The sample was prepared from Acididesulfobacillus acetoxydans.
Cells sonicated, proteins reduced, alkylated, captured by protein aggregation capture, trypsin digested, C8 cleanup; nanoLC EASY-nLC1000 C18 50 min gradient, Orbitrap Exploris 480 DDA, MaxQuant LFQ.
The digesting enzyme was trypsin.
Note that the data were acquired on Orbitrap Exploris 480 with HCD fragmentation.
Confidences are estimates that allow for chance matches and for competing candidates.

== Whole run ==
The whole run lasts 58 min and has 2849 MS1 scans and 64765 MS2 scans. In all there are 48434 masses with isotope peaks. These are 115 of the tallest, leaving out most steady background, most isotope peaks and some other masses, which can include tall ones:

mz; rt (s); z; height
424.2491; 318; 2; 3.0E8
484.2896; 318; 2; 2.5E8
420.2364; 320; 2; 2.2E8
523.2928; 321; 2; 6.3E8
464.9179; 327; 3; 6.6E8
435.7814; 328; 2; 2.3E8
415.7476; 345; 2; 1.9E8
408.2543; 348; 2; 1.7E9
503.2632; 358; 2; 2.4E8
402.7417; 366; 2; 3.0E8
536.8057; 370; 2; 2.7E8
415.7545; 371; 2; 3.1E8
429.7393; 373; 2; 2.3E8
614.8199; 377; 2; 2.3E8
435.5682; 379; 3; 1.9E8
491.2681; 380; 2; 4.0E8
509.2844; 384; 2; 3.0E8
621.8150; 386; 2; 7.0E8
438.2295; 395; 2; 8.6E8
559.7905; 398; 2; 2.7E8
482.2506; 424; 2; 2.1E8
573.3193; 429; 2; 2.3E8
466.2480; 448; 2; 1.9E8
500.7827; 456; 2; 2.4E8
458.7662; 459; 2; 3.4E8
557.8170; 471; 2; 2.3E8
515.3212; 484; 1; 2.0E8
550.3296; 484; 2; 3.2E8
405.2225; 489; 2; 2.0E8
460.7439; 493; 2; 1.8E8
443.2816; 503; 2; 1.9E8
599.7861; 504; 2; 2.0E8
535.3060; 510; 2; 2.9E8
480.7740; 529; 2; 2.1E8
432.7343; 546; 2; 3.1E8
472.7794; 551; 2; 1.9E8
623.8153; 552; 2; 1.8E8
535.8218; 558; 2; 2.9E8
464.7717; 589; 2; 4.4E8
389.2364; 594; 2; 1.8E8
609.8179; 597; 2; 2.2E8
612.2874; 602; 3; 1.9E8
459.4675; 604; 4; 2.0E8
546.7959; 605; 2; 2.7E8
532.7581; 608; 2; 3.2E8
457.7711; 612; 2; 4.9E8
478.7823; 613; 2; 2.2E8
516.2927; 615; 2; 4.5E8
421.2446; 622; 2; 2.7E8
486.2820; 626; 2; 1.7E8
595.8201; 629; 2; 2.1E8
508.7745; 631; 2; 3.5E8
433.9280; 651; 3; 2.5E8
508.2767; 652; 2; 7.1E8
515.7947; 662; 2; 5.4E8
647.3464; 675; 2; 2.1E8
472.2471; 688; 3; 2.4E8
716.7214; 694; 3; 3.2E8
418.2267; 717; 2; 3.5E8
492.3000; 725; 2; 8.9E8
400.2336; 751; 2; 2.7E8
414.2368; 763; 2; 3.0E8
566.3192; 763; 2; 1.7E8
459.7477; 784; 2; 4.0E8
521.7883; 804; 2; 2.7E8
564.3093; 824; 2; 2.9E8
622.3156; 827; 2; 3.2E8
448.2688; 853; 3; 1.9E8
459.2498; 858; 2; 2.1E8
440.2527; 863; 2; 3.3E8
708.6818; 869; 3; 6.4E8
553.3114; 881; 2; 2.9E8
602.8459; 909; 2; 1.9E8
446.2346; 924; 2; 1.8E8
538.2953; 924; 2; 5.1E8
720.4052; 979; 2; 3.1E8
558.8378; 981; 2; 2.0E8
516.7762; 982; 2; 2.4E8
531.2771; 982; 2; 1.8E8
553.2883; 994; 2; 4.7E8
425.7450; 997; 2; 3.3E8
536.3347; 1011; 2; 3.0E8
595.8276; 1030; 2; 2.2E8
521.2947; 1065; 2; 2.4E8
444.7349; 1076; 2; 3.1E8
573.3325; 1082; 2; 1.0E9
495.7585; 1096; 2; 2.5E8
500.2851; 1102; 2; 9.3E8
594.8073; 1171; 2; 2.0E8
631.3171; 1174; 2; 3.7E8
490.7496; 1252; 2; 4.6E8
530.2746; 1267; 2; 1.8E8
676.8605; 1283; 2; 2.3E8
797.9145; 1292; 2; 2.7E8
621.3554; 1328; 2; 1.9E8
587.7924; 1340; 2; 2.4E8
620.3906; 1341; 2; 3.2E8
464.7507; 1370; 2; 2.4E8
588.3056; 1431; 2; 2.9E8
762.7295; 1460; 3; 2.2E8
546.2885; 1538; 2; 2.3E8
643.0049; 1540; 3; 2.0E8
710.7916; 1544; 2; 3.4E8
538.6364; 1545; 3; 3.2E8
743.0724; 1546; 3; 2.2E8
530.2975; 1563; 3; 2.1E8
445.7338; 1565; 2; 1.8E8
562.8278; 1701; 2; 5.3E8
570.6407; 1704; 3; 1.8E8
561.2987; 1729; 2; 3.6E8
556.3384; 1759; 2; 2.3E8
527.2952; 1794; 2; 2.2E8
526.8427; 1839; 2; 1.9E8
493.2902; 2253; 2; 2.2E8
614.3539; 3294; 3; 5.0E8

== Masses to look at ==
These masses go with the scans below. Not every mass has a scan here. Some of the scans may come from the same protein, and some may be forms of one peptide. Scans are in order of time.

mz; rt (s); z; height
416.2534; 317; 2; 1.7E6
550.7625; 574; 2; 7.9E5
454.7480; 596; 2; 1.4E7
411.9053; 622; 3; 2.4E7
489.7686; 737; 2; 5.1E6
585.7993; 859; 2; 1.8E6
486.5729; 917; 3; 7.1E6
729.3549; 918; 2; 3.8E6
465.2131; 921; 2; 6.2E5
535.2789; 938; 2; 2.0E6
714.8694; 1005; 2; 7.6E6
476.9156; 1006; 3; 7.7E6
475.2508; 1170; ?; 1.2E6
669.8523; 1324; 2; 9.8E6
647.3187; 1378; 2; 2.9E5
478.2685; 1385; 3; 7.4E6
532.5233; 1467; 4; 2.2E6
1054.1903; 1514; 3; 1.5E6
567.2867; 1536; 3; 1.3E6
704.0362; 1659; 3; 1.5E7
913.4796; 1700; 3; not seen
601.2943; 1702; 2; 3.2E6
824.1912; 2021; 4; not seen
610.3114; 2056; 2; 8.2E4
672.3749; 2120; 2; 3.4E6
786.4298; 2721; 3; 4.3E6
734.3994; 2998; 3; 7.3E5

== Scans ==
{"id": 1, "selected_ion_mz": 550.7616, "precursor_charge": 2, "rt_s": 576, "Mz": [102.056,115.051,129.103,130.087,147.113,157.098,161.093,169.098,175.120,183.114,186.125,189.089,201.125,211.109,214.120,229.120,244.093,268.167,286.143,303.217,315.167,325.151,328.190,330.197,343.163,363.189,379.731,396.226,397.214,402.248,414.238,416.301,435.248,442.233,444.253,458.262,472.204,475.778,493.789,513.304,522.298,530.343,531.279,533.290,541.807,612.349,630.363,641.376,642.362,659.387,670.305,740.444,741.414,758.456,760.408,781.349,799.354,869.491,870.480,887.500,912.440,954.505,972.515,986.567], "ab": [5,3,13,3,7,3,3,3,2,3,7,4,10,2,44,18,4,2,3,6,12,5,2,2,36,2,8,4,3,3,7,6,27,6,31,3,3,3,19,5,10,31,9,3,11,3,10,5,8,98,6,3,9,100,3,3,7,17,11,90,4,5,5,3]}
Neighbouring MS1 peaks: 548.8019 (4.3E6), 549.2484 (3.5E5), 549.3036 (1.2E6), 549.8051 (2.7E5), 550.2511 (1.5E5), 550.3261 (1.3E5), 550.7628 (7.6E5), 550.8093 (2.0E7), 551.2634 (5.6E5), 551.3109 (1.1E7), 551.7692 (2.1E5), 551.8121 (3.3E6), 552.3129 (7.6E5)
Proposed sequence: STIESGYTDK
Chance of being right: 90%
Competing matches: -
Annotated peaks:
- 102.056: immonium E
- 129.103: y1-H2O
- 130.087: y1-NH3
- 147.113: y1
- 161.093: a2
- 189.089: b2
- 363.189: y3
- 670.305: y6
- 781.349: y7-H2O
- 799.354: y7
- 912.440: y8
Probable second peptide in the scan: GGVEVENLRK/2 at m/z 550.81, with b2 115.051, b3 214.120, y2 303.217, b4 343.163, y3 416.301, b5 442.233, y4 530.343, y5 659.387, y6 758.456, y7 887.500, b9 954.505, y8 986.567

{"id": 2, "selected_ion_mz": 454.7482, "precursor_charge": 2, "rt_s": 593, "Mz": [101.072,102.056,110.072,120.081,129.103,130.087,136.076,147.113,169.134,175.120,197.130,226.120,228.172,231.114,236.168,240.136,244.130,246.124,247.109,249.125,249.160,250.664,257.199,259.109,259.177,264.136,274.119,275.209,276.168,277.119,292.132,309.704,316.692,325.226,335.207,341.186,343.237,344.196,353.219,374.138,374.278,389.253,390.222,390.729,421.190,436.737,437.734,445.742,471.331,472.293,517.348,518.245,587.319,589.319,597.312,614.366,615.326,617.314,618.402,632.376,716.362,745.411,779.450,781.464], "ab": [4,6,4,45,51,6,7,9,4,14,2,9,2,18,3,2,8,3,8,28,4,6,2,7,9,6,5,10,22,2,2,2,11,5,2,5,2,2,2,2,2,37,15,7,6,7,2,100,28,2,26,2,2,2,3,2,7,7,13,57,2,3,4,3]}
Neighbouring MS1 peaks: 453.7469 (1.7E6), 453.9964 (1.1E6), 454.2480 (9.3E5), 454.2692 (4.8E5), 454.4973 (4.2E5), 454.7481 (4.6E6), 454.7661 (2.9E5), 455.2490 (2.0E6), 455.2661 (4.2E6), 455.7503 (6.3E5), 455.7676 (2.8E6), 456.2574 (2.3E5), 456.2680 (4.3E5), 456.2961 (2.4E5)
Proposed sequence: EFDKLTR
Chance of being right: 99%
Competing matches: -
Annotated peaks:
- 102.056: a1
- 120.081: immonium F
- 175.120: y1
- 244.130: internal-DK
- 249.125: a2
- 250.664: y4-NH3^2
- 259.109: b2-H2O
- 259.177: y4^2
- 276.168: y2
- 277.119: b2
- 316.692: y5^2
- 325.226: internal-KLT-H2O
- 343.237: internal-KLT
- 374.138: b3-H2O
- 389.253: y3
- 390.222: y6^2
- 445.742: parent-H2O^2
- 517.348: y4
- 614.366: y5-H2O
- 632.376: y5
- 716.362: b6-H2O
- 779.450: y6
Probable second peptide in the scan: QYFPVKK/2 at m/z 455.26, with y1 147.113, y2 275.209, b2 292.132, y3 374.278, y4 471.331, y5 618.402, y6 781.464

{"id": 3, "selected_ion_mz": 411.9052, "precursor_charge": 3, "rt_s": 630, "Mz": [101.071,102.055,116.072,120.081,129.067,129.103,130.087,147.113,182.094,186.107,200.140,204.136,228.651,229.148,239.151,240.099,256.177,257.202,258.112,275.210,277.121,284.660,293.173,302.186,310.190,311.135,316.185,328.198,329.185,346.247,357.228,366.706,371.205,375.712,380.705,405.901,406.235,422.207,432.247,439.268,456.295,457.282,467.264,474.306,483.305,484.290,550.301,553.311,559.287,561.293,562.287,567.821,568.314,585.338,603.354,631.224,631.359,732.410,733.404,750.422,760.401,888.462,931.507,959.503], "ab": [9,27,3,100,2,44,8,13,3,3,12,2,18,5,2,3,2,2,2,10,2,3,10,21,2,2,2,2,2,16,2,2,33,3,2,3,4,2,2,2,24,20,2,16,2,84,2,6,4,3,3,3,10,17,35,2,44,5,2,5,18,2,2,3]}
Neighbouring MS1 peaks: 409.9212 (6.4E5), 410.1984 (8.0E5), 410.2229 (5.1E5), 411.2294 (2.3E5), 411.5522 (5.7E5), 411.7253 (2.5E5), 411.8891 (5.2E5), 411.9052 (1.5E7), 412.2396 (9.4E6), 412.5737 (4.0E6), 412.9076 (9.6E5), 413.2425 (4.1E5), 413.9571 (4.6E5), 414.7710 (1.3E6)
Proposed sequence: VRDLFEQAKK
Chance of being right: 99%
Competing matches: -
Annotated peaks:
- 101.071: immonium Q
- 102.055: immonium E
- 120.081: immonium F
- 129.103: y1-H2O
- 130.087: y1-NH3
- 147.113: y1
- 186.107: b3^2
- 200.140: internal-AK
- 239.151: b2-NH3
- 240.099: internal-EQ-H2O
- 256.177: b2
- 258.112: internal-EQ
- 275.210: y2
- 277.121: internal-FE
- 293.173: y5-H2O^2
- 316.185: b5^2
- 328.198: internal-QAK
- 346.247: y3
- 366.706: y6-H2O^2
- 371.205: b3
- 375.712: y6^2
- 380.705: b6^2
- 405.901: parent-H2O^3
- 406.235: parent-NH3^3
- 456.295: y4-H2O
- 457.282: y4-NH3
- 467.264: b4-NH3
- 474.306: y4
- 484.290: b4
- 567.821: y9^2
- 585.338: y5-H2O
- 603.354: y5
- 631.359: b5
- 732.410: y6-H2O
- 750.422: y6
- 760.401: b6
- 888.462: b7
- 931.507: a8
- 959.503: b8

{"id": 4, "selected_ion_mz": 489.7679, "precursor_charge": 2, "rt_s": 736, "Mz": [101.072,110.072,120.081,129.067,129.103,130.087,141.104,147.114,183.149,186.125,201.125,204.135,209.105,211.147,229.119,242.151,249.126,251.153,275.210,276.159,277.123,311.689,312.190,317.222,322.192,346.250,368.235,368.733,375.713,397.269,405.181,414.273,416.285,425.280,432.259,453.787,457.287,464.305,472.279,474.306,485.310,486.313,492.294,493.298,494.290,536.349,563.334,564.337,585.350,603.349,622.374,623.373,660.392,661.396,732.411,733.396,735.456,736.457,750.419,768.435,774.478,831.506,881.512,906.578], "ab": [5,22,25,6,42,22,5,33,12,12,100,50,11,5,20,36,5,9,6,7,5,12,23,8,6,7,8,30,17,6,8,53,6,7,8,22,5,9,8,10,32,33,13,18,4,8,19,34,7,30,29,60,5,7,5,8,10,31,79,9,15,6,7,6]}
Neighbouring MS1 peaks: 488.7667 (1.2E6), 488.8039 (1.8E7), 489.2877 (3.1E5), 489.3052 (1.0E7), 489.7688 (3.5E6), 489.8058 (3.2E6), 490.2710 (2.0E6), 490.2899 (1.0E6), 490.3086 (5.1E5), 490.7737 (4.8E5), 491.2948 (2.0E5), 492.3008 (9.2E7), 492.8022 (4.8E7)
Against scan 3, the neutral mass is about 255.17 Da lighter. Recurring here: that scan's y1, y2, y3, y4, y5, y6 and y6^2. Moved by the same mass: that scan's b4 to 229.119 (b2 here).
Proposed sequence: DLFEQAKK
Chance of being right: 99%
Competing matches: -
Annotated peaks:
- 101.072: immonium Q
- 120.081: immonium F
- 129.103: y1-H2O
- 130.087: y1-NH3
- 147.114: y1
- 201.125: a2
- 229.119: b2
- 275.210: y2
- 346.250: y3
- 375.713: y6^2
- 405.181: internal-FEQ
- 432.259: y7^2
- 474.306: y4
- 603.349: y5
- 732.411: y6-H2O
- 733.396: y6-NH3
- 750.419: y6
Probable second peptide in the scan: AGIIHAPIGK/2 at m/z 488.80, with b2 129.067, y2 204.135, b3 242.151, y3 317.222, y4 414.273, y5 485.310, b5 492.294, b6 563.334, y6 622.374, y7 735.456

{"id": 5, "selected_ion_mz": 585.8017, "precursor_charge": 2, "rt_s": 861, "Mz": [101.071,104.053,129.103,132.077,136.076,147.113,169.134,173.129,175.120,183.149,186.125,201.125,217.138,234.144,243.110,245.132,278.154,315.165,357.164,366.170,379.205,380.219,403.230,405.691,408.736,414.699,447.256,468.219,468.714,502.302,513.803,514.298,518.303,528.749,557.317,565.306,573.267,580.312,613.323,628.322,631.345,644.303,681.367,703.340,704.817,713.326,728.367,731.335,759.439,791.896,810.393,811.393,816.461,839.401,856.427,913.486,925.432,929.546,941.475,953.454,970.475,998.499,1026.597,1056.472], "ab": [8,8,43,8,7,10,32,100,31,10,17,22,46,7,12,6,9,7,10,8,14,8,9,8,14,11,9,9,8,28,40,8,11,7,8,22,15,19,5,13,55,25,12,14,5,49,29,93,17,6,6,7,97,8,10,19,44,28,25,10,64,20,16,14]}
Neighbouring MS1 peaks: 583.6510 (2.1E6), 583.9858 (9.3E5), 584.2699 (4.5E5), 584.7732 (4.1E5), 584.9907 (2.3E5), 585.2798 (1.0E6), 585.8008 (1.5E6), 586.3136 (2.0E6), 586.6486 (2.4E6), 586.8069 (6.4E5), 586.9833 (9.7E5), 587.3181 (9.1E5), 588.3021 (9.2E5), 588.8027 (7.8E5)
Proposed sequence: TVNQYSVTMK
Chance of being right: 99%
Competing matches: -
Annotated peaks:
- 101.071: immonium Q
- 104.053: immonium M
- 129.103: y1-H2O
- 136.076: immonium Y
- 147.113: y1
- 173.129: a2
- 201.125: b2
- 278.154: y2
- 315.165: b3
- 379.205: y3
- 565.306: y5
- 728.367: y6
- 839.401: y7-NH3
- 856.427: y7
- 953.454: y8-NH3
- 970.475: y8
Probable second peptide in the scan: ARESEASPLGKEVLDR/3 at m/z 586.31, with y1 175.120, y3 403.230, y4 502.302, b5 573.267, y5 631.345, b6 644.303, b7 731.335, y6 759.439, y7 816.461, y8 929.546, b9 941.475, b10 998.499, y9 1026.597

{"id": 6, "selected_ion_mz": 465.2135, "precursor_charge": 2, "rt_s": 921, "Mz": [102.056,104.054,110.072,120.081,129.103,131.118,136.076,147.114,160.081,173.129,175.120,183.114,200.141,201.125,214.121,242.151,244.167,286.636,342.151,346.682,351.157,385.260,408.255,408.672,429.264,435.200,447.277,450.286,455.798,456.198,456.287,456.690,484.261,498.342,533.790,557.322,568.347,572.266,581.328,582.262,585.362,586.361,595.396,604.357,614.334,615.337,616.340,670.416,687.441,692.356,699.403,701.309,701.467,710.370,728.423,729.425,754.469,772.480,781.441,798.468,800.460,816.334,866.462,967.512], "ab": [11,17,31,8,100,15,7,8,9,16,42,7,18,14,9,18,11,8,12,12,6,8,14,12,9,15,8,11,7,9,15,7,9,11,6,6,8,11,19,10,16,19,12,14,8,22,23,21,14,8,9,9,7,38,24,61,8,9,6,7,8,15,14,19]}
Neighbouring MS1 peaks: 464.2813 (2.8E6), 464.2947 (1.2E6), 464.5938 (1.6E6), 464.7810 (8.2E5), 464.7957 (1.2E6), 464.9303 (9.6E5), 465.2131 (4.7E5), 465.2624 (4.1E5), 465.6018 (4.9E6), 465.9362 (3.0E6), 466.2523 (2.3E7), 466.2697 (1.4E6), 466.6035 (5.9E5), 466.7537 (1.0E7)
Proposed sequence: LDEHMER
Chance of being right: 98%
Competing matches: -
Annotated peaks:
- 102.056: immonium E
- 104.054: immonium M
- 110.072: immonium H
- 175.120: y1
- 201.125: a2
- 286.636: y4^2
- 342.151: y5-H2O^2
- 351.157: y5^2
- 408.672: y6^2
- 435.200: y3
- 572.266: y4
- 701.309: y5
- 816.334: y6

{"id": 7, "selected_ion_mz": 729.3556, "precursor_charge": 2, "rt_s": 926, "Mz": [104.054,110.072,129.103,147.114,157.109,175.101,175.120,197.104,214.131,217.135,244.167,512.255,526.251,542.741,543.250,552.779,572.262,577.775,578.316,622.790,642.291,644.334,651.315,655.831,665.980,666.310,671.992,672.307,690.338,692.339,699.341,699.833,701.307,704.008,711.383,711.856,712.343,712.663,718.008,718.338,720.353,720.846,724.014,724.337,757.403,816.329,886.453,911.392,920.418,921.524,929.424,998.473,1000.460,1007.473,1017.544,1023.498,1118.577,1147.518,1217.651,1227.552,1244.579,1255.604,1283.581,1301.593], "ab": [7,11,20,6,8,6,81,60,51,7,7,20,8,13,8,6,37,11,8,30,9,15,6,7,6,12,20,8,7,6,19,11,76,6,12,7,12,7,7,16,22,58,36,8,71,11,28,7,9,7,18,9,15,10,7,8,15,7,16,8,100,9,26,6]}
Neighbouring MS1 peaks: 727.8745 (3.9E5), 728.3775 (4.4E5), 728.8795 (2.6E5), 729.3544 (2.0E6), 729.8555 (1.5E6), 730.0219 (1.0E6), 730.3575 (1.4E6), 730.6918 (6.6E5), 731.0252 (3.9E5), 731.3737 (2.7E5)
Compared with scan 6, this peptide measures about 528.28 Da heavier. The peaks in common include that scan's y1, y4, y5 and y6.
Proposed sequence: GRPFALDEHMER
Chance of being right: 99%
Competing matches: -
Annotated peaks:
- 104.054: immonium M
- 110.072: immonium H
- 157.109: y1-H2O
- 175.120: y1
- 197.104: b2-NH3
- 214.131: b2
- 512.255: b9^2
- 572.262: y4
- 577.775: b10^2
- 622.790: y10^2
- 642.291: b11^2
- 692.339: y11-NH3^2
- 701.307: y5
- 720.353: parent-H2O^2
- 720.846: parent-NH3^2
- 757.403: b7
- 816.329: y6
- 886.453: b8
- 911.392: y7-H2O
- 929.424: y7
- 1000.460: y8
- 1023.498: b9
- 1147.518: y9
- 1227.552: y10-NH3
- 1244.579: y10
- 1283.581: b11

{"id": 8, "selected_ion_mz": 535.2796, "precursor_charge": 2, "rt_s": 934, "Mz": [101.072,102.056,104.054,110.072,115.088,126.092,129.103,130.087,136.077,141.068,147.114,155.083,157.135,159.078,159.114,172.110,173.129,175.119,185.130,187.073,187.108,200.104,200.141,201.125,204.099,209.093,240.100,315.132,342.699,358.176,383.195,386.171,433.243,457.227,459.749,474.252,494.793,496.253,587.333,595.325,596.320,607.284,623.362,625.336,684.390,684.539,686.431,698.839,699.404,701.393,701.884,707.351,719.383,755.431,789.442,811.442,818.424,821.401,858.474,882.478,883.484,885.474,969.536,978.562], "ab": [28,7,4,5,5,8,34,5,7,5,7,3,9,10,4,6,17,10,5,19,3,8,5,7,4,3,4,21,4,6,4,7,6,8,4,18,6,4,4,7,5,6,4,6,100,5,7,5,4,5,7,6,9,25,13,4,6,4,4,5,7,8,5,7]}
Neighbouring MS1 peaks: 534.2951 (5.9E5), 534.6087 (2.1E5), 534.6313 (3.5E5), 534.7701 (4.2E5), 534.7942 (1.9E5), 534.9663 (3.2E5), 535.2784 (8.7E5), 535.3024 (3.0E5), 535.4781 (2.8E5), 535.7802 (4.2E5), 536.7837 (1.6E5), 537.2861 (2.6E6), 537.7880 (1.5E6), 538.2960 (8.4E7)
Proposed sequence: GEQAPLPAMR
Chance of being right: 99%
Competing matches: -
Annotated peaks:
- 101.072: immonium Q
- 102.056: immonium E
- 104.054: immonium M
- 159.078: a2
- 172.110: internal-QA-CO
- 175.119: y1
- 187.073: b2
- 200.104: internal-QA
- 315.132: b3
- 342.699: y6^2
- 358.176: a4
- 386.171: b4
- 457.227: y4-NH3
- 474.252: y4
- 587.333: y5
- 684.390: y6
- 755.431: y7
- 883.484: y8

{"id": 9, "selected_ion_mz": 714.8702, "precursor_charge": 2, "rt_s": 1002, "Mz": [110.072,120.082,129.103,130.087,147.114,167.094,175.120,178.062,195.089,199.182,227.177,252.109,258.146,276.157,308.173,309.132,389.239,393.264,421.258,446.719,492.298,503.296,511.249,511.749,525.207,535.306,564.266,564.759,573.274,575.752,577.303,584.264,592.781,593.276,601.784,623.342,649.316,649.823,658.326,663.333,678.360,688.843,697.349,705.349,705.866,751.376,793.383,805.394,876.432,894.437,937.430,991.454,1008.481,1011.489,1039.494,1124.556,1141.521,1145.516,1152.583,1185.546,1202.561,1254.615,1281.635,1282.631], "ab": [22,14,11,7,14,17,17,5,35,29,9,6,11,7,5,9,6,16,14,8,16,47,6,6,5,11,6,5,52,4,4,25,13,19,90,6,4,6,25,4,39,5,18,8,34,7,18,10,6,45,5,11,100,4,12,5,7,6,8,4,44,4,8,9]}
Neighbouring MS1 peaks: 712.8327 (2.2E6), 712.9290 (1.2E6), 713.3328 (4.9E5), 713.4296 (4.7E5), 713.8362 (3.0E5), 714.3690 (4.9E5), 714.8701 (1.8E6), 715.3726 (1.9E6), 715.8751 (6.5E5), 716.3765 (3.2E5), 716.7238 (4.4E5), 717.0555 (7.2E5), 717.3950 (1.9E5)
Proposed sequence: LIGHNTDGEGFIR
Chance of being right: 99%
Competing matches: -
Annotated peaks:
- 110.072: immonium H
- 120.082: immonium F
- 167.094: internal-GH-CO
- 175.120: y1
- 195.089: internal-GH
- 199.182: a2
- 227.177: b2
- 252.109: internal-HN
- 308.173: internal-IGH
- 309.132: internal-GHN
- 393.264: a4
- 421.258: b4
- 492.298: y4
- 535.306: b5
- 564.266: y10-H2O^2
- 564.759: y10-NH3^2
- 573.274: y10^2
- 592.781: y11-H2O^2
- 593.276: y11-NH3^2
- 601.784: y11^2
- 649.316: y12-H2O^2
- 649.823: y12-H2O^2 M+1
- 658.326: y12^2
- 678.360: y6
- 705.866: parent-H2O^2
- 751.376: b7
- 793.383: y7
- 876.432: y8-H2O
- 894.437: y8
- 991.454: y9-NH3
- 1008.481: y9
- 1202.561: y11
- 1254.615: b12
Probable second peptide in the scan: RPHAEVDSFLEK/2 at m/z 714.37, with y1 147.114, y2 276.157, y3 389.239, y5 623.342, b7 805.394, b9 1039.494, b10 1152.583, b11 1281.635

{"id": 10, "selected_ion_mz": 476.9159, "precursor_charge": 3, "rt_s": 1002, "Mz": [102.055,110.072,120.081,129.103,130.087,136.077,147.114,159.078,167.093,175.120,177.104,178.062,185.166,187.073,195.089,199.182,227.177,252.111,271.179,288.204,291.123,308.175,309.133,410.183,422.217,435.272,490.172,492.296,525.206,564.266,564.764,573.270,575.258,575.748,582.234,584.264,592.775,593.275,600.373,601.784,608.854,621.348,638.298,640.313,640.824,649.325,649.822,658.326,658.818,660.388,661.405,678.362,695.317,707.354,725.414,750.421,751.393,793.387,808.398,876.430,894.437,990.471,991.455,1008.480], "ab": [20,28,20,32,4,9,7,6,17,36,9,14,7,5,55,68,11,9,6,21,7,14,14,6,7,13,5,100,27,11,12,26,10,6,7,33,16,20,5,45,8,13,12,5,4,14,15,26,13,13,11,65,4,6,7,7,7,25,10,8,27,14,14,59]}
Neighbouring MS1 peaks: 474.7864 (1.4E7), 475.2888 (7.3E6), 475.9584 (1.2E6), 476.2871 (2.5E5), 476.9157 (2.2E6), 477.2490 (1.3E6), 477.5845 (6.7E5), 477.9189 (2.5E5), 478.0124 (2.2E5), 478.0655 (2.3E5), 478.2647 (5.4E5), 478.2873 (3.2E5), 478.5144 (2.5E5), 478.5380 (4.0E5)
Same neutral mass as scan 9, at another charge and at about the same time. Recurring here: scan 9's y4, y6, y7, y8, y9, y10^2, y11^2 and y12^2.
Proposed sequence: LIGHNTDGEGFIR
Chance of being right: 99%
Competing matches: -
Annotated peaks:
- 102.055: immonium E
- 110.072: immonium H
- 120.081: immonium F
- 159.078: internal-GE-CO
- 167.093: internal-GH-CO
- 175.120: y1
- 187.073: internal-GE
- 195.089: internal-GH
- 199.182: a2
- 227.177: b2
- 252.111: internal-HN
- 271.179: y2-NH3
- 288.204: y2
- 308.175: internal-IGH
- 309.133: internal-GHN
- 410.183: internal-GHNT
- 422.217: internal-IGHN
- 435.272: y3
- 492.296: y4
- 564.266: y10-H2O^2
- 564.764: y10-NH3^2
- 573.270: y10^2
- 592.775: y11-H2O^2
- 593.275: y11-NH3^2
- 601.784: y11^2
- 649.325: y12-H2O^2
- 649.822: y12-H2O^2 M+1
- 658.326: y12^2
- 678.362: y6
- 793.387: y7
- 808.398: b8
- 876.430: y8-H2O
- 894.437: y8
- 990.471: y9-H2O
- 991.455: y9-NH3
- 1008.480: y9

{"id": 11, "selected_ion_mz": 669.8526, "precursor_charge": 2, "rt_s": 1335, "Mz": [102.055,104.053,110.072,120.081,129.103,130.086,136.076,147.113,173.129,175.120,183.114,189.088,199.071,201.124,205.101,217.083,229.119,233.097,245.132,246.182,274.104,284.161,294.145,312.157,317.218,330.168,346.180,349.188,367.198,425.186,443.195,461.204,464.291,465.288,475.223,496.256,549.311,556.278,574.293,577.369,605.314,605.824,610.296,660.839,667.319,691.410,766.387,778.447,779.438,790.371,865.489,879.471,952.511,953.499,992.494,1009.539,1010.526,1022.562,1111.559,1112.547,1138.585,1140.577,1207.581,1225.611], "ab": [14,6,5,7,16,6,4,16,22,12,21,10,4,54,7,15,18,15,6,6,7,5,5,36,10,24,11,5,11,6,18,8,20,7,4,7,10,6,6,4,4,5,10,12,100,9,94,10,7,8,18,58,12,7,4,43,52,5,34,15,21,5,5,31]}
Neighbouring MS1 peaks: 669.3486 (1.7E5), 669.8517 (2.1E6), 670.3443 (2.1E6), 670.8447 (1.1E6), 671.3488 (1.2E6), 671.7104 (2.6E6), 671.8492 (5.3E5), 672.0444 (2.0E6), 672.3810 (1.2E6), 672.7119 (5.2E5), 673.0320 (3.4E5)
Proposed sequence: ISEGSSSNIFAVK
Chance of being right: 99%
Competing matches: -
Annotated peaks:
- 102.055: immonium E
- 120.081: immonium F
- 129.103: y1-H2O
- 130.086: y1-NH3
- 147.113: y1
- 173.129: a2
- 183.114: b2-H2O
- 201.124: b2
- 246.182: y2
- 274.104: internal-SEG
- 312.157: b3-H2O
- 317.218: y3
- 330.168: b3
- 464.291: y4
- 496.256: y10-H2O^2
- 577.369: y5
- 660.839: parent-H2O^2
- 691.410: y6
- 778.447: y7
- 865.489: y8
- 952.511: y9
- 992.494: y10-NH3
- 1009.539: y10
- 1138.585: y11
- 1207.581: y12-H2O
- 1225.611: y12

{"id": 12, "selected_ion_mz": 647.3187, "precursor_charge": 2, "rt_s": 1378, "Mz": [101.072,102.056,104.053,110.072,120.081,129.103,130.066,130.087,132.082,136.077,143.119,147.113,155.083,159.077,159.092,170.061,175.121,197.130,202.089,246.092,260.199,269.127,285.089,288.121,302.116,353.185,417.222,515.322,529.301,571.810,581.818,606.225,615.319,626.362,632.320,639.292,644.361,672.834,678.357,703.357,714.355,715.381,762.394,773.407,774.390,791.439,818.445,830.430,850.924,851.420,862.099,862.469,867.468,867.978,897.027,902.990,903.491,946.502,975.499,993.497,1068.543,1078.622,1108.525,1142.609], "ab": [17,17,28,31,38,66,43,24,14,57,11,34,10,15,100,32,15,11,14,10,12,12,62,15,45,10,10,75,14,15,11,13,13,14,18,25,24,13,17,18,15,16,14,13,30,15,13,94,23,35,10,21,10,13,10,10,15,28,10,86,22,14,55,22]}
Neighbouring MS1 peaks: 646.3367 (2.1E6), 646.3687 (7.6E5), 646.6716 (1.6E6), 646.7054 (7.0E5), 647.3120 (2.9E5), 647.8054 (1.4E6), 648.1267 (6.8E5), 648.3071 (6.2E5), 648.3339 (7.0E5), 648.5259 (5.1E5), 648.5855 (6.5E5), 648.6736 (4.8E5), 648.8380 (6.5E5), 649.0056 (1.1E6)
Proposed sequence: MNGEALGMIETK
Chance of being right: 90%
Competing matches: -
Annotated peaks:
- 102.056: immonium E
- 104.053: immonium M
- 129.103: y1-H2O
- 130.087: y1-NH3
- 147.113: y1
- 246.092: b2
- 678.357: y6
- 791.439: y7
- 862.469: y8

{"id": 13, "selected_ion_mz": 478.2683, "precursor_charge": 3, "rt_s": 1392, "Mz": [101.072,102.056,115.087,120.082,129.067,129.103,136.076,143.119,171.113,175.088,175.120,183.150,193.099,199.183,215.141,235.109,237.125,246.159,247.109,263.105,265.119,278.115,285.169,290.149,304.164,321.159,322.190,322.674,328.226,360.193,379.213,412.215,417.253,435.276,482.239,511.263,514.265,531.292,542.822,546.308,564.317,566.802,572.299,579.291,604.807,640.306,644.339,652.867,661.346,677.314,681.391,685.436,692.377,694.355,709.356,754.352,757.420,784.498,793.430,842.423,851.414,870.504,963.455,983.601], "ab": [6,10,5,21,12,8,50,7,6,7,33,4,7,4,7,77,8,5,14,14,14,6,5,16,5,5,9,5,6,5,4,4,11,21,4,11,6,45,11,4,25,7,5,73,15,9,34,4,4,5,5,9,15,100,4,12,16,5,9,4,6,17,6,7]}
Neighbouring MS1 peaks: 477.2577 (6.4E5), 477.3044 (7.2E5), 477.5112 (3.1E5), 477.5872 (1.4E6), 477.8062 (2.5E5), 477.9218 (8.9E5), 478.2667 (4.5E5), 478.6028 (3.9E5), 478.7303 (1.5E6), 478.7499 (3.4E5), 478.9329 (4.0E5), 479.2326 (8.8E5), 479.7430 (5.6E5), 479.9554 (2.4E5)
Proposed sequence: AGGYTLLLPKEDR
Chance of being right: 99%
Competing matches: -
Annotated peaks:
- 101.072: a2
- 102.056: immonium E
- 129.067: b2
- 136.076: immonium Y
- 175.120: y1
- 278.115: internal-GGY
- 290.149: y2
- 322.674: y5^2
- 328.226: internal-TLL
- 379.213: y6^2
- 542.822: y9^2
- 644.339: y5
- 652.867: y11^2
- 757.420: y6
- 870.504: y7
- 983.601: y8
Probable second peptide in the scan: GRAPEENLELFR/3 at m/z 477.59, with b3 285.169, y2 322.190, y3 435.276, b5 511.263, y4 564.317, b6 640.306, b7 754.352

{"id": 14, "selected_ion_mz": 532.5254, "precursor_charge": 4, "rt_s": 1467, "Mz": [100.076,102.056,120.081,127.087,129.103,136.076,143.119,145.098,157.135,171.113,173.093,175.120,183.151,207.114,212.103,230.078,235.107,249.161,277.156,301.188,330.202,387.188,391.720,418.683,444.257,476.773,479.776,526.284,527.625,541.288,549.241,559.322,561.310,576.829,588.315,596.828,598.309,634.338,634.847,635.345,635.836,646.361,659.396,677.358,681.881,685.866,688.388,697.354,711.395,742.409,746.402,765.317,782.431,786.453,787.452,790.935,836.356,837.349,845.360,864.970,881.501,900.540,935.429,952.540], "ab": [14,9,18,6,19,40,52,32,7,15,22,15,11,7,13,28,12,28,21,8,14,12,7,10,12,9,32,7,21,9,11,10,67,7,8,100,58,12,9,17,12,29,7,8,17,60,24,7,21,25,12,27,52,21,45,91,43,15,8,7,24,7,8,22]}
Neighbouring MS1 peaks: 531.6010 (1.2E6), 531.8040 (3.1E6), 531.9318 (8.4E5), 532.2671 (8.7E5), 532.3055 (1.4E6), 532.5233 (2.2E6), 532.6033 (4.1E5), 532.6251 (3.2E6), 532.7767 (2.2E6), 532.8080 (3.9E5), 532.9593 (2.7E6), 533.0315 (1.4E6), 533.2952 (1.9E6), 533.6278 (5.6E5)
Proposed sequence: DRNYSEAVAYAIDKEARR
Chance of being right: 99%
Competing matches: -
Annotated peaks:
- 102.056: immonium E
- 136.076: immonium Y
- 175.120: y1
- 330.202: y5^2
- 387.188: internal-SEAV
- 418.683: b7^2
- 444.257: y7^2
- 479.776: y8^2
- 549.241: b4
- 561.310: y9^2
- 588.315: y10-NH3^2
- 596.828: y10^2
- 646.361: y11^2
- 659.396: y5
- 681.881: y12^2
- 746.402: y13^2
- 765.317: b6
- 836.356: b7
- 935.429: b8
Probable second peptide in the scan: ATGVDSLAVAIGTAHGR/3 at m/z 532.63, with b2 173.093, y5 541.288, y6 598.309, y7 711.395, y8 782.431, y9 881.501, y10 952.540

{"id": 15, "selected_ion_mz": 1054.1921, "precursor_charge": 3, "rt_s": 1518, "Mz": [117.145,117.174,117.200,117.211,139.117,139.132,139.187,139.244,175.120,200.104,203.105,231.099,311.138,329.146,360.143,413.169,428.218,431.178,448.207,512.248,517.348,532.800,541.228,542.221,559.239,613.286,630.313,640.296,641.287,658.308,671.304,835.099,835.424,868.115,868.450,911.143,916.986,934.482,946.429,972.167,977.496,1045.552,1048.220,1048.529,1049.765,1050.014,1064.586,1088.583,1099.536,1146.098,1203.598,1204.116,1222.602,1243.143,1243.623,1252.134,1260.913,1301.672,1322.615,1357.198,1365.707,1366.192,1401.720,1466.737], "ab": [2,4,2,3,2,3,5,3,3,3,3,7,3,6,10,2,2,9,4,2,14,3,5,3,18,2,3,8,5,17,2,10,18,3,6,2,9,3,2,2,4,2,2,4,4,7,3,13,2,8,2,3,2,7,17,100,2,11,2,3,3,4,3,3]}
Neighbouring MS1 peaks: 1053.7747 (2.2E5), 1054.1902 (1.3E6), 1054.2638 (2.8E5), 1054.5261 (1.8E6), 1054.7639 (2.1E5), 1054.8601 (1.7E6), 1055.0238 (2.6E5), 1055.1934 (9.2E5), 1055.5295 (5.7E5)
Proposed sequence: TEEAQVPDDSGAKPENLSLDREFDKLTR
Chance of being right: 90%
Competing matches: -
Annotated peaks:
- 175.120: y1
- 200.104: internal-AQ
- 203.105: a2
- 231.099: b2
- 311.138: internal-EAQ-H2O
- 329.146: internal-EAQ
- 360.143: b3
- 413.169: b4-H2O
- 428.218: internal-EAQV
- 431.178: b4
- 517.348: y4
- 532.800: y8^2
- 541.228: b5-H2O
- 542.221: b5-NH3
- 559.239: b5
- 630.313: a6
- 640.296: b6-H2O
- 641.287: b6-NH3
- 658.308: b6
- 868.450: y14^2
- 916.986: y15^2
- 934.482: y25^3
- 977.496: y26^3
- 1048.529: parent-NH3^3
- 1064.586: y8
- 1088.583: y19^2
- 1146.098: y20^2
- 1203.598: y21^2
- 1243.143: y22-H2O^2
- 1243.623: y22-NH3^2
- 1252.134: y22^2
- 1301.672: y23^2
- 1322.615: b24^2
- 1357.198: y24-NH3^2
- 1365.707: y24^2

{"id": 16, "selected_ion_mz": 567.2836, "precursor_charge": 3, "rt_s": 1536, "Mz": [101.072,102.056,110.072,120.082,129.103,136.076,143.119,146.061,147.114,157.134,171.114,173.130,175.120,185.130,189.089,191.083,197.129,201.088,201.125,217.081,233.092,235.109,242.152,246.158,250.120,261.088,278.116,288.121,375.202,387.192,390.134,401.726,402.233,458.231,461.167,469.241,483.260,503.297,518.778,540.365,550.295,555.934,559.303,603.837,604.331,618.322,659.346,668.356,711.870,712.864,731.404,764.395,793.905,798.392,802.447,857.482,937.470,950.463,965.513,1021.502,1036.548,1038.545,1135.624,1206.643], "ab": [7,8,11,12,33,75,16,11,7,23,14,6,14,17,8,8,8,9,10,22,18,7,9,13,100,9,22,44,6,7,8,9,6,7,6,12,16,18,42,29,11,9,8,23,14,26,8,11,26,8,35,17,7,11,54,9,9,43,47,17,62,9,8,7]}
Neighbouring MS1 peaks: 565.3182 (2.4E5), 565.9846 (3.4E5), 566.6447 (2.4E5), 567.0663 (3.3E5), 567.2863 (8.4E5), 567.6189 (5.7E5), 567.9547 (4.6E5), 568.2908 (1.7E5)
Proposed sequence: NYSEAVAYAIDKEAR
Chance of being right: 99%
Competing matches: -
Annotated peaks:
- 102.056: immonium E
- 136.076: immonium Y
- 143.119: internal-AV-CO
- 157.134: internal-AI-CO
- 171.114: internal-AV
- 175.120: y1
- 185.130: internal-AI
- 189.089: internal-SE-CO
- 201.088: internal-EA
- 217.081: internal-SE
- 235.109: internal-AY
- 242.152: internal-AVA
- 246.158: y2
- 250.120: a2
- 261.088: b2-NH3
- 278.116: b2
- 288.121: internal-SEA
- 375.202: y3
- 387.192: internal-SEAV
- 401.726: y7^2
- 483.260: y8^2
- 503.297: y4
- 518.778: y9^2
- 559.303: y10-H2O^2
- 603.837: y11^2
- 618.322: y5
- 659.346: y12-H2O^2
- 668.356: y12^2
- 711.870: y13^2
- 731.404: y6
- 802.447: y7
- 965.513: y8
- 1036.548: y9
- 1135.624: y10

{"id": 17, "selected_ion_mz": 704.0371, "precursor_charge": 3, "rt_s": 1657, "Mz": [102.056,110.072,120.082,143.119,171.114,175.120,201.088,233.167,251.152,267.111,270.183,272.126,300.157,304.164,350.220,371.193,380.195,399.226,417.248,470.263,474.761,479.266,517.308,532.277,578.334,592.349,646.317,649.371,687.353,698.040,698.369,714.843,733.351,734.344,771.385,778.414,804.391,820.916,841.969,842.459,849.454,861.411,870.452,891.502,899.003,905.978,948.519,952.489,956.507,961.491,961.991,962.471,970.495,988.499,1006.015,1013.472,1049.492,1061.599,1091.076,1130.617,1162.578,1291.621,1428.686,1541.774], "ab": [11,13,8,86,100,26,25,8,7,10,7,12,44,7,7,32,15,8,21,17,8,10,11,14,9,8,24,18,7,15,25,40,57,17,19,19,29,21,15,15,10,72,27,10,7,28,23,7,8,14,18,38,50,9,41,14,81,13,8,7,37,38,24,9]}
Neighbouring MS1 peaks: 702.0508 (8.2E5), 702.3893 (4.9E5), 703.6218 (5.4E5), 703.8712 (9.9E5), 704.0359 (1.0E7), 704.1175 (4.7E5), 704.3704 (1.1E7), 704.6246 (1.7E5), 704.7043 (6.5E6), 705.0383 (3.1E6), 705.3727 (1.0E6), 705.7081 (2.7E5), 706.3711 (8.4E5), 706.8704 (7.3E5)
Proposed sequence: VAEAVVLHEISTGASNDLER
Chance of being right: 99%
Competing matches: -
Annotated peaks:
- 102.056: immonium E
- 110.072: immonium H
- 143.119: a2
- 171.114: b2
- 175.120: y1
- 201.088: internal-AE
- 251.152: internal-LH
- 267.111: internal-HE
- 270.183: internal-AVV
- 272.126: internal-AEA
- 300.157: b3
- 304.164: y2
- 350.220: internal-VLH
- 371.193: b4
- 380.195: internal-LHE
- 399.226: internal-EAVV
- 417.248: y3
- 470.263: b5
- 474.761: b9^2
- 479.266: internal-VLHE
- 532.277: y4
- 646.317: y5
- 714.843: y13^2
- 733.351: y6
- 771.385: y14^2
- 804.391: y7
- 820.916: y15^2
- 861.411: y8
- 870.452: y16^2
- 905.978: y17^2
- 948.519: b9
- 961.491: y18-H2O^2
- 961.991: y18-NH3^2
- 970.495: y18^2
- 1006.015: y19^2
- 1049.492: y10
- 1061.599: b10
- 1130.617: b11-H2O
- 1162.578: y11
- 1291.621: y12
- 1428.686: y13
- 1541.774: y14

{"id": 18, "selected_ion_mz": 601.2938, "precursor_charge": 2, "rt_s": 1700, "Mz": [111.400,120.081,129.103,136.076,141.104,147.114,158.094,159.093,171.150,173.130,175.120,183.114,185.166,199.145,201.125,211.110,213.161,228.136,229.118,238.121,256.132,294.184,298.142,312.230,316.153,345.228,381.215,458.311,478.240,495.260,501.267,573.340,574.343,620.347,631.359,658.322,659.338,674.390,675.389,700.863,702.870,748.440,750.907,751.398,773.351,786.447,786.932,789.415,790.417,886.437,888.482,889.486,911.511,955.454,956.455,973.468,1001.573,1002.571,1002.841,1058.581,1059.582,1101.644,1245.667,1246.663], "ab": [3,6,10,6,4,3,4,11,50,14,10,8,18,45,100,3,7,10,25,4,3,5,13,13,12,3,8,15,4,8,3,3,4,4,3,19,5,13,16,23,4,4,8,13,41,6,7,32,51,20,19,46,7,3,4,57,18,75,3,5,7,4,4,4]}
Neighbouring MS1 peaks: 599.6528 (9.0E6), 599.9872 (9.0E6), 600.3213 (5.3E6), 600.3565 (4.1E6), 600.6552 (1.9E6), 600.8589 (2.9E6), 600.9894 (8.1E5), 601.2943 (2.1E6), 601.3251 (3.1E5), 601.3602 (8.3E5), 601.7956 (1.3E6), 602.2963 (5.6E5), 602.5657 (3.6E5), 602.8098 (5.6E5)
Proposed sequence: DLSLDYNSFK
Chance of being right: 99%
Competing matches: -
Annotated peaks:
- 120.081: immonium F
- 129.103: y1-H2O
- 136.076: immonium Y
- 147.114: y1
- 201.125: a2
- 211.110: b2-H2O
- 229.118: b2
- 294.184: y2
- 298.142: b3-H2O
- 316.153: b3
- 381.215: y3
- 495.260: y4
- 658.322: y5
- 773.351: y6
- 886.437: y7
- 955.454: y8-H2O
- 973.468: y8
Probable second peptide in the scan: VVLVDTDIGLR/2 at m/z 600.36, with y1 175.120, b2 199.145, b3 312.230, y3 345.228, y4 458.311, y5 573.340, y6 674.390, y7 789.415, y8 888.482, y9 1001.573

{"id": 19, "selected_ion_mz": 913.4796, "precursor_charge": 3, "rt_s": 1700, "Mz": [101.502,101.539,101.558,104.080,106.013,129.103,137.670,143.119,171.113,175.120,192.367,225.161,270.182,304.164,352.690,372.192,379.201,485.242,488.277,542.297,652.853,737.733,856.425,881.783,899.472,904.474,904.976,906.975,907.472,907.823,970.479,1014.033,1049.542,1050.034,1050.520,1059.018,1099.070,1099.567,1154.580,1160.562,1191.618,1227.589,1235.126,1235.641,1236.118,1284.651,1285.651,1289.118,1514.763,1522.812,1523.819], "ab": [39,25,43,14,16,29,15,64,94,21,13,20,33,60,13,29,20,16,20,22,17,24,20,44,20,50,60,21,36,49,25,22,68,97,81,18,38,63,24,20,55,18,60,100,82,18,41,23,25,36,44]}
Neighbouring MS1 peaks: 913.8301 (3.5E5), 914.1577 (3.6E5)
Against scan 5, this peptide measures about 1567.83 Da heavier. Shared peaks include that scan's y3, y7 and y8.
Proposed sequence: AVVSGQVADVQAVTDKTVNQYSVTMK
Chance of being right: 90%
Competing matches: -
Annotated peaks:
- 129.103: y1-H2O
- 143.119: a2
- 171.113: b2
- 270.182: b3
- 372.192: internal-VSGQ
- 379.201: y3
- 542.297: b6
- 856.425: y7
- 906.975: y16^2
- 907.472: parent-H2O^3
- 970.479: y8
- 1014.033: y18^2
- 1049.542: y19^2
- 1099.070: y20^2
- 1099.567: y20^2 M+1
- 1154.580: y21-NH3^2
- 1191.618: y22^2
- 1235.126: y23^2
- 1284.651: y24^2
- 1514.763: y13

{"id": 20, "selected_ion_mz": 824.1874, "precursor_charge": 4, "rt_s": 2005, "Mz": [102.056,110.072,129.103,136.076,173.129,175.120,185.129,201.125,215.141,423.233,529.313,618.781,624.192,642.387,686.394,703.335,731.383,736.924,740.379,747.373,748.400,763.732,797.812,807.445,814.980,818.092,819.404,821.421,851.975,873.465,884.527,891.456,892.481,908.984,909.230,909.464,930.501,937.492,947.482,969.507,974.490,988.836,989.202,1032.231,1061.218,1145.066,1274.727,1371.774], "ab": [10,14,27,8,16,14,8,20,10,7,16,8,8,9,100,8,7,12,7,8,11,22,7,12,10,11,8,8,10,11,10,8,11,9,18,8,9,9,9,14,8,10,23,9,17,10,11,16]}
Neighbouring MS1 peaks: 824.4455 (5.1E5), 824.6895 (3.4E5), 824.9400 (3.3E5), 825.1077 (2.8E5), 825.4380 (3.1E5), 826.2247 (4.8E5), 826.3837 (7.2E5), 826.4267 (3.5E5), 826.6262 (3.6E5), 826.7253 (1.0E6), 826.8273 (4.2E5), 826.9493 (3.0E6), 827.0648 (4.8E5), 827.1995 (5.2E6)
Proposed sequence: ISEGSSSNIFAVKDGVMVTPPLDGHILPGVTR
Chance of being right: 90%
Competing matches: -
Annotated peaks:
- 102.056: immonium E
- 110.072: immonium H
- 173.129: a2
- 175.120: y1
- 201.125: b2
- 529.313: y5
- 686.394: y13^2
- 736.924: y14^2
- 851.975: y16^2
- 1274.727: y12
- 1371.774: y13

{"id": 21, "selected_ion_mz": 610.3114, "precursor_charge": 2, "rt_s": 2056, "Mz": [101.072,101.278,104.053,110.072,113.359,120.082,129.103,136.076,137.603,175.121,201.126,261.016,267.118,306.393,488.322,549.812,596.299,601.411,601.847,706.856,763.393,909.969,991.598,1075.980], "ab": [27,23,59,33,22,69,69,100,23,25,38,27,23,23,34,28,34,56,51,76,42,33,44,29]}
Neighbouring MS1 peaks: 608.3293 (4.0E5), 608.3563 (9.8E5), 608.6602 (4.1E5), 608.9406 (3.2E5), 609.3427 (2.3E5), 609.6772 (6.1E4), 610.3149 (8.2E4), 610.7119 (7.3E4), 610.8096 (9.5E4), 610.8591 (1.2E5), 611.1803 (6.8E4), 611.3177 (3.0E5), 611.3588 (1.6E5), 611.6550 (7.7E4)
Proposed sequence: unidentified

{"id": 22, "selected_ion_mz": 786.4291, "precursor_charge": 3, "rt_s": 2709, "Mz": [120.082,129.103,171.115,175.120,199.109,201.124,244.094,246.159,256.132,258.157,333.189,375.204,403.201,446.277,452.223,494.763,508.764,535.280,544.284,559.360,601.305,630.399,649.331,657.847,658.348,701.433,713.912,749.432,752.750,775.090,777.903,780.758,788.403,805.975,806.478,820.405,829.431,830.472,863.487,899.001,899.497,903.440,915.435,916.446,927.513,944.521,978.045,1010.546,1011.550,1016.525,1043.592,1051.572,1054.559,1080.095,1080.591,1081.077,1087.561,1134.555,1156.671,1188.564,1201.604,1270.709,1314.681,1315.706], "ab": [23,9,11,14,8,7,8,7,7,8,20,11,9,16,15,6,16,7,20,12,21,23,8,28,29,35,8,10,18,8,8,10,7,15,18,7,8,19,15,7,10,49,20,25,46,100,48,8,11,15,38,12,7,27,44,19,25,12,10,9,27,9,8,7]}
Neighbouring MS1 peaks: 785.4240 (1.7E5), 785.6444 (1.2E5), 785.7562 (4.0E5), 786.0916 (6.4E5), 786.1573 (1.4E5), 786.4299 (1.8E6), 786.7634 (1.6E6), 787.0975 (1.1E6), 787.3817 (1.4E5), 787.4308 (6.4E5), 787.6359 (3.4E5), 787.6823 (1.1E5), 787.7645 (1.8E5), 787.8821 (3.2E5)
Proposed sequence: RTPGFTGADLANLVNEAALLSAR
Chance of being right: 99%
Competing matches: -
Annotated peaks:
- 120.082: immonium F
- 171.115: internal-TP-CO
- 175.120: y1
- 199.109: internal-TP
- 201.124: internal-LS
- 244.094: internal-NE
- 246.159: y2
- 256.132: internal-TPG
- 258.157: b2
- 333.189: y3
- 403.201: internal-TPGF
- 446.277: y4
- 452.223: b9^2
- 508.764: b10^2
- 535.280: b11-H2O^2
- 544.284: b11^2
- 559.360: y5
- 601.305: b12^2
- 630.399: y6
- 649.331: b13-NH3^2
- 657.847: b13^2
- 658.348: b13^2 M+1
- 701.433: y7
- 780.758: parent-NH3^3
- 788.403: b8
- 820.405: b16-NH3^2
- 830.472: y8
- 903.440: b9
- 944.521: y9
- 1016.525: b10
- 1043.592: y10
- 1087.561: b11
- 1156.671: y11
- 1201.604: b12
- 1270.709: y12
- 1314.681: b13

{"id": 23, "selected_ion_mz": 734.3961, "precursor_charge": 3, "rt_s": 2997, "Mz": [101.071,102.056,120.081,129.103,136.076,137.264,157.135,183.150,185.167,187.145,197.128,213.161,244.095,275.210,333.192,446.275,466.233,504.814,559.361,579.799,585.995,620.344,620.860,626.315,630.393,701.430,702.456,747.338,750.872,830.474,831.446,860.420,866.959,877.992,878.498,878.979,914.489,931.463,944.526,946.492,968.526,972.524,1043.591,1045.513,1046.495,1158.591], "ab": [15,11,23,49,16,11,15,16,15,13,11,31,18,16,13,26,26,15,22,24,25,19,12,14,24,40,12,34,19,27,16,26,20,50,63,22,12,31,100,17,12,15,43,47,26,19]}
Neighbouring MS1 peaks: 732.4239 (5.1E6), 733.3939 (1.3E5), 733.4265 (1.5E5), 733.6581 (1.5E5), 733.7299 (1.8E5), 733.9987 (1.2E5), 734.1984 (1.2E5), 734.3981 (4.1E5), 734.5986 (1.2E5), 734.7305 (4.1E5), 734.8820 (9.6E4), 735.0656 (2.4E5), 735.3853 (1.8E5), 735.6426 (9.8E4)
Relative to scan 22, this peptide measures about 156.10 Da lighter. Shared peaks include that scan's y3, y4, y5, y6, y7, y8, y9 and y10. Moved by the same mass: scan 22's b9 to 747.338 (b8 here), b10 to 860.420 (b9 here), b11 to 931.463 (b10 here), b12 to 1045.513 (b11 here), b13 to 1158.591 (b12 here).
Proposed sequence: TPGFTGADLANLVNEAALLSAR
Chance of being right: 99%
Competing matches: -
Annotated peaks:
- 102.056: immonium E
- 120.081: immonium F
- 185.167: internal-LV-CO
- 213.161: internal-LV
- 244.095: internal-NE
- 333.192: y3
- 446.275: y4
- 559.361: y5
- 630.393: y6
- 701.430: y7
- 747.338: b8
- 830.474: y8
- 860.420: b9
- 931.463: b10
- 944.526: y9
- 1043.591: y10
- 1045.513: b11
- 1158.591: b12

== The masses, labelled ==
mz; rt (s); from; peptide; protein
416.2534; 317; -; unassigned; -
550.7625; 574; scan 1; STIESGYTDK; Permease for cytosine/purines uracil thiamine allantoin (A0A8S0Y256)
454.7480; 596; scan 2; EFDKLTR; ftsH
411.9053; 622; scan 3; VRDLFEQAKK; ftsH
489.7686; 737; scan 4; DLFEQAKK; ftsH
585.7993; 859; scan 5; TVNQYSVTMK; ftsH
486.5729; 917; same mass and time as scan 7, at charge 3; GRPFALDEHMER; D-alanine aminotransferase (A0A8S0VWN3)
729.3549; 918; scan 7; GRPFALDEHMER; D-alanine aminotransferase (A0A8S0VWN3)
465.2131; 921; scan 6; LDEHMER; D-alanine aminotransferase (A0A8S0VWN3)
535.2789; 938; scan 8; GEQAPLPAMR; aroK
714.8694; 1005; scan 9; LIGHNTDGEGFIR; aroK
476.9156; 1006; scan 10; LIGHNTDGEGFIR; aroK
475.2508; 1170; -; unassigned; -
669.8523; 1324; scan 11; ISEGSSSNIFAVK; D-alanine aminotransferase (A0A8S0VWN3)
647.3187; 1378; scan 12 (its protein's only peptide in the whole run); MNGEALGMIETK; BMC domain protein (A0A8S0X528) (rests on one peptide)
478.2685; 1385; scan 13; AGGYTLLLPKEDR; ftsH
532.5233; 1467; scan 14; DRNYSEAVAYAIDKEARR; ftsH
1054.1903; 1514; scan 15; TEEAQVPDDSGAKPENLSLDREFDKLTR; ftsH
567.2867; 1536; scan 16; NYSEAVAYAIDKEAR; ftsH
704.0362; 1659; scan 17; VAEAVVLHEISTGASNDLER; ftsH
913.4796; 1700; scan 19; AVVSGQVADVQAVTDKTVNQYSVTMK; ftsH
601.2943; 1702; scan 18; DLSLDYNSFK; ftsH
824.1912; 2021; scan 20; ISEGSSSNIFAVKDGVMVTPPLDGHILPGVTR; D-alanine aminotransferase (A0A8S0VWN3)
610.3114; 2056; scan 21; unassigned; -
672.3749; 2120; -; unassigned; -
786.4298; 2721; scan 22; RTPGFTGADLANLVNEAALLSAR; ftsH
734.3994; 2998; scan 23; TPGFTGADLANLVNEAALLSAR; ftsH

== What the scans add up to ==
- Scans 2, 3, 4, 5, 13, 14, 15, 16, 17, 18, 19, 22 and 23: 13 peptides of ATP-dependent zinc metalloprotease FtsH (ftsH, A0A8S0W6J9). These scans cover residues 31-40, 42-67, 238-247, 357-379, 447-459, 479-498, 537-554 and 625-652 of its 658 residues.
- Scans 6, 7, 11 and 20: 4 peptides of D-alanine aminotransferase (DEACI_1381, A0A8S0VWN3). These scans cover residues 41-52 and 178-209 of its 283 residues.
- Scans 8, 9 and 10: 2 peptides of Multifunctional fusion protein (aroK, A0A8S0WYP1). These scans cover residues 96-108 and 255-264 of its 467 residues.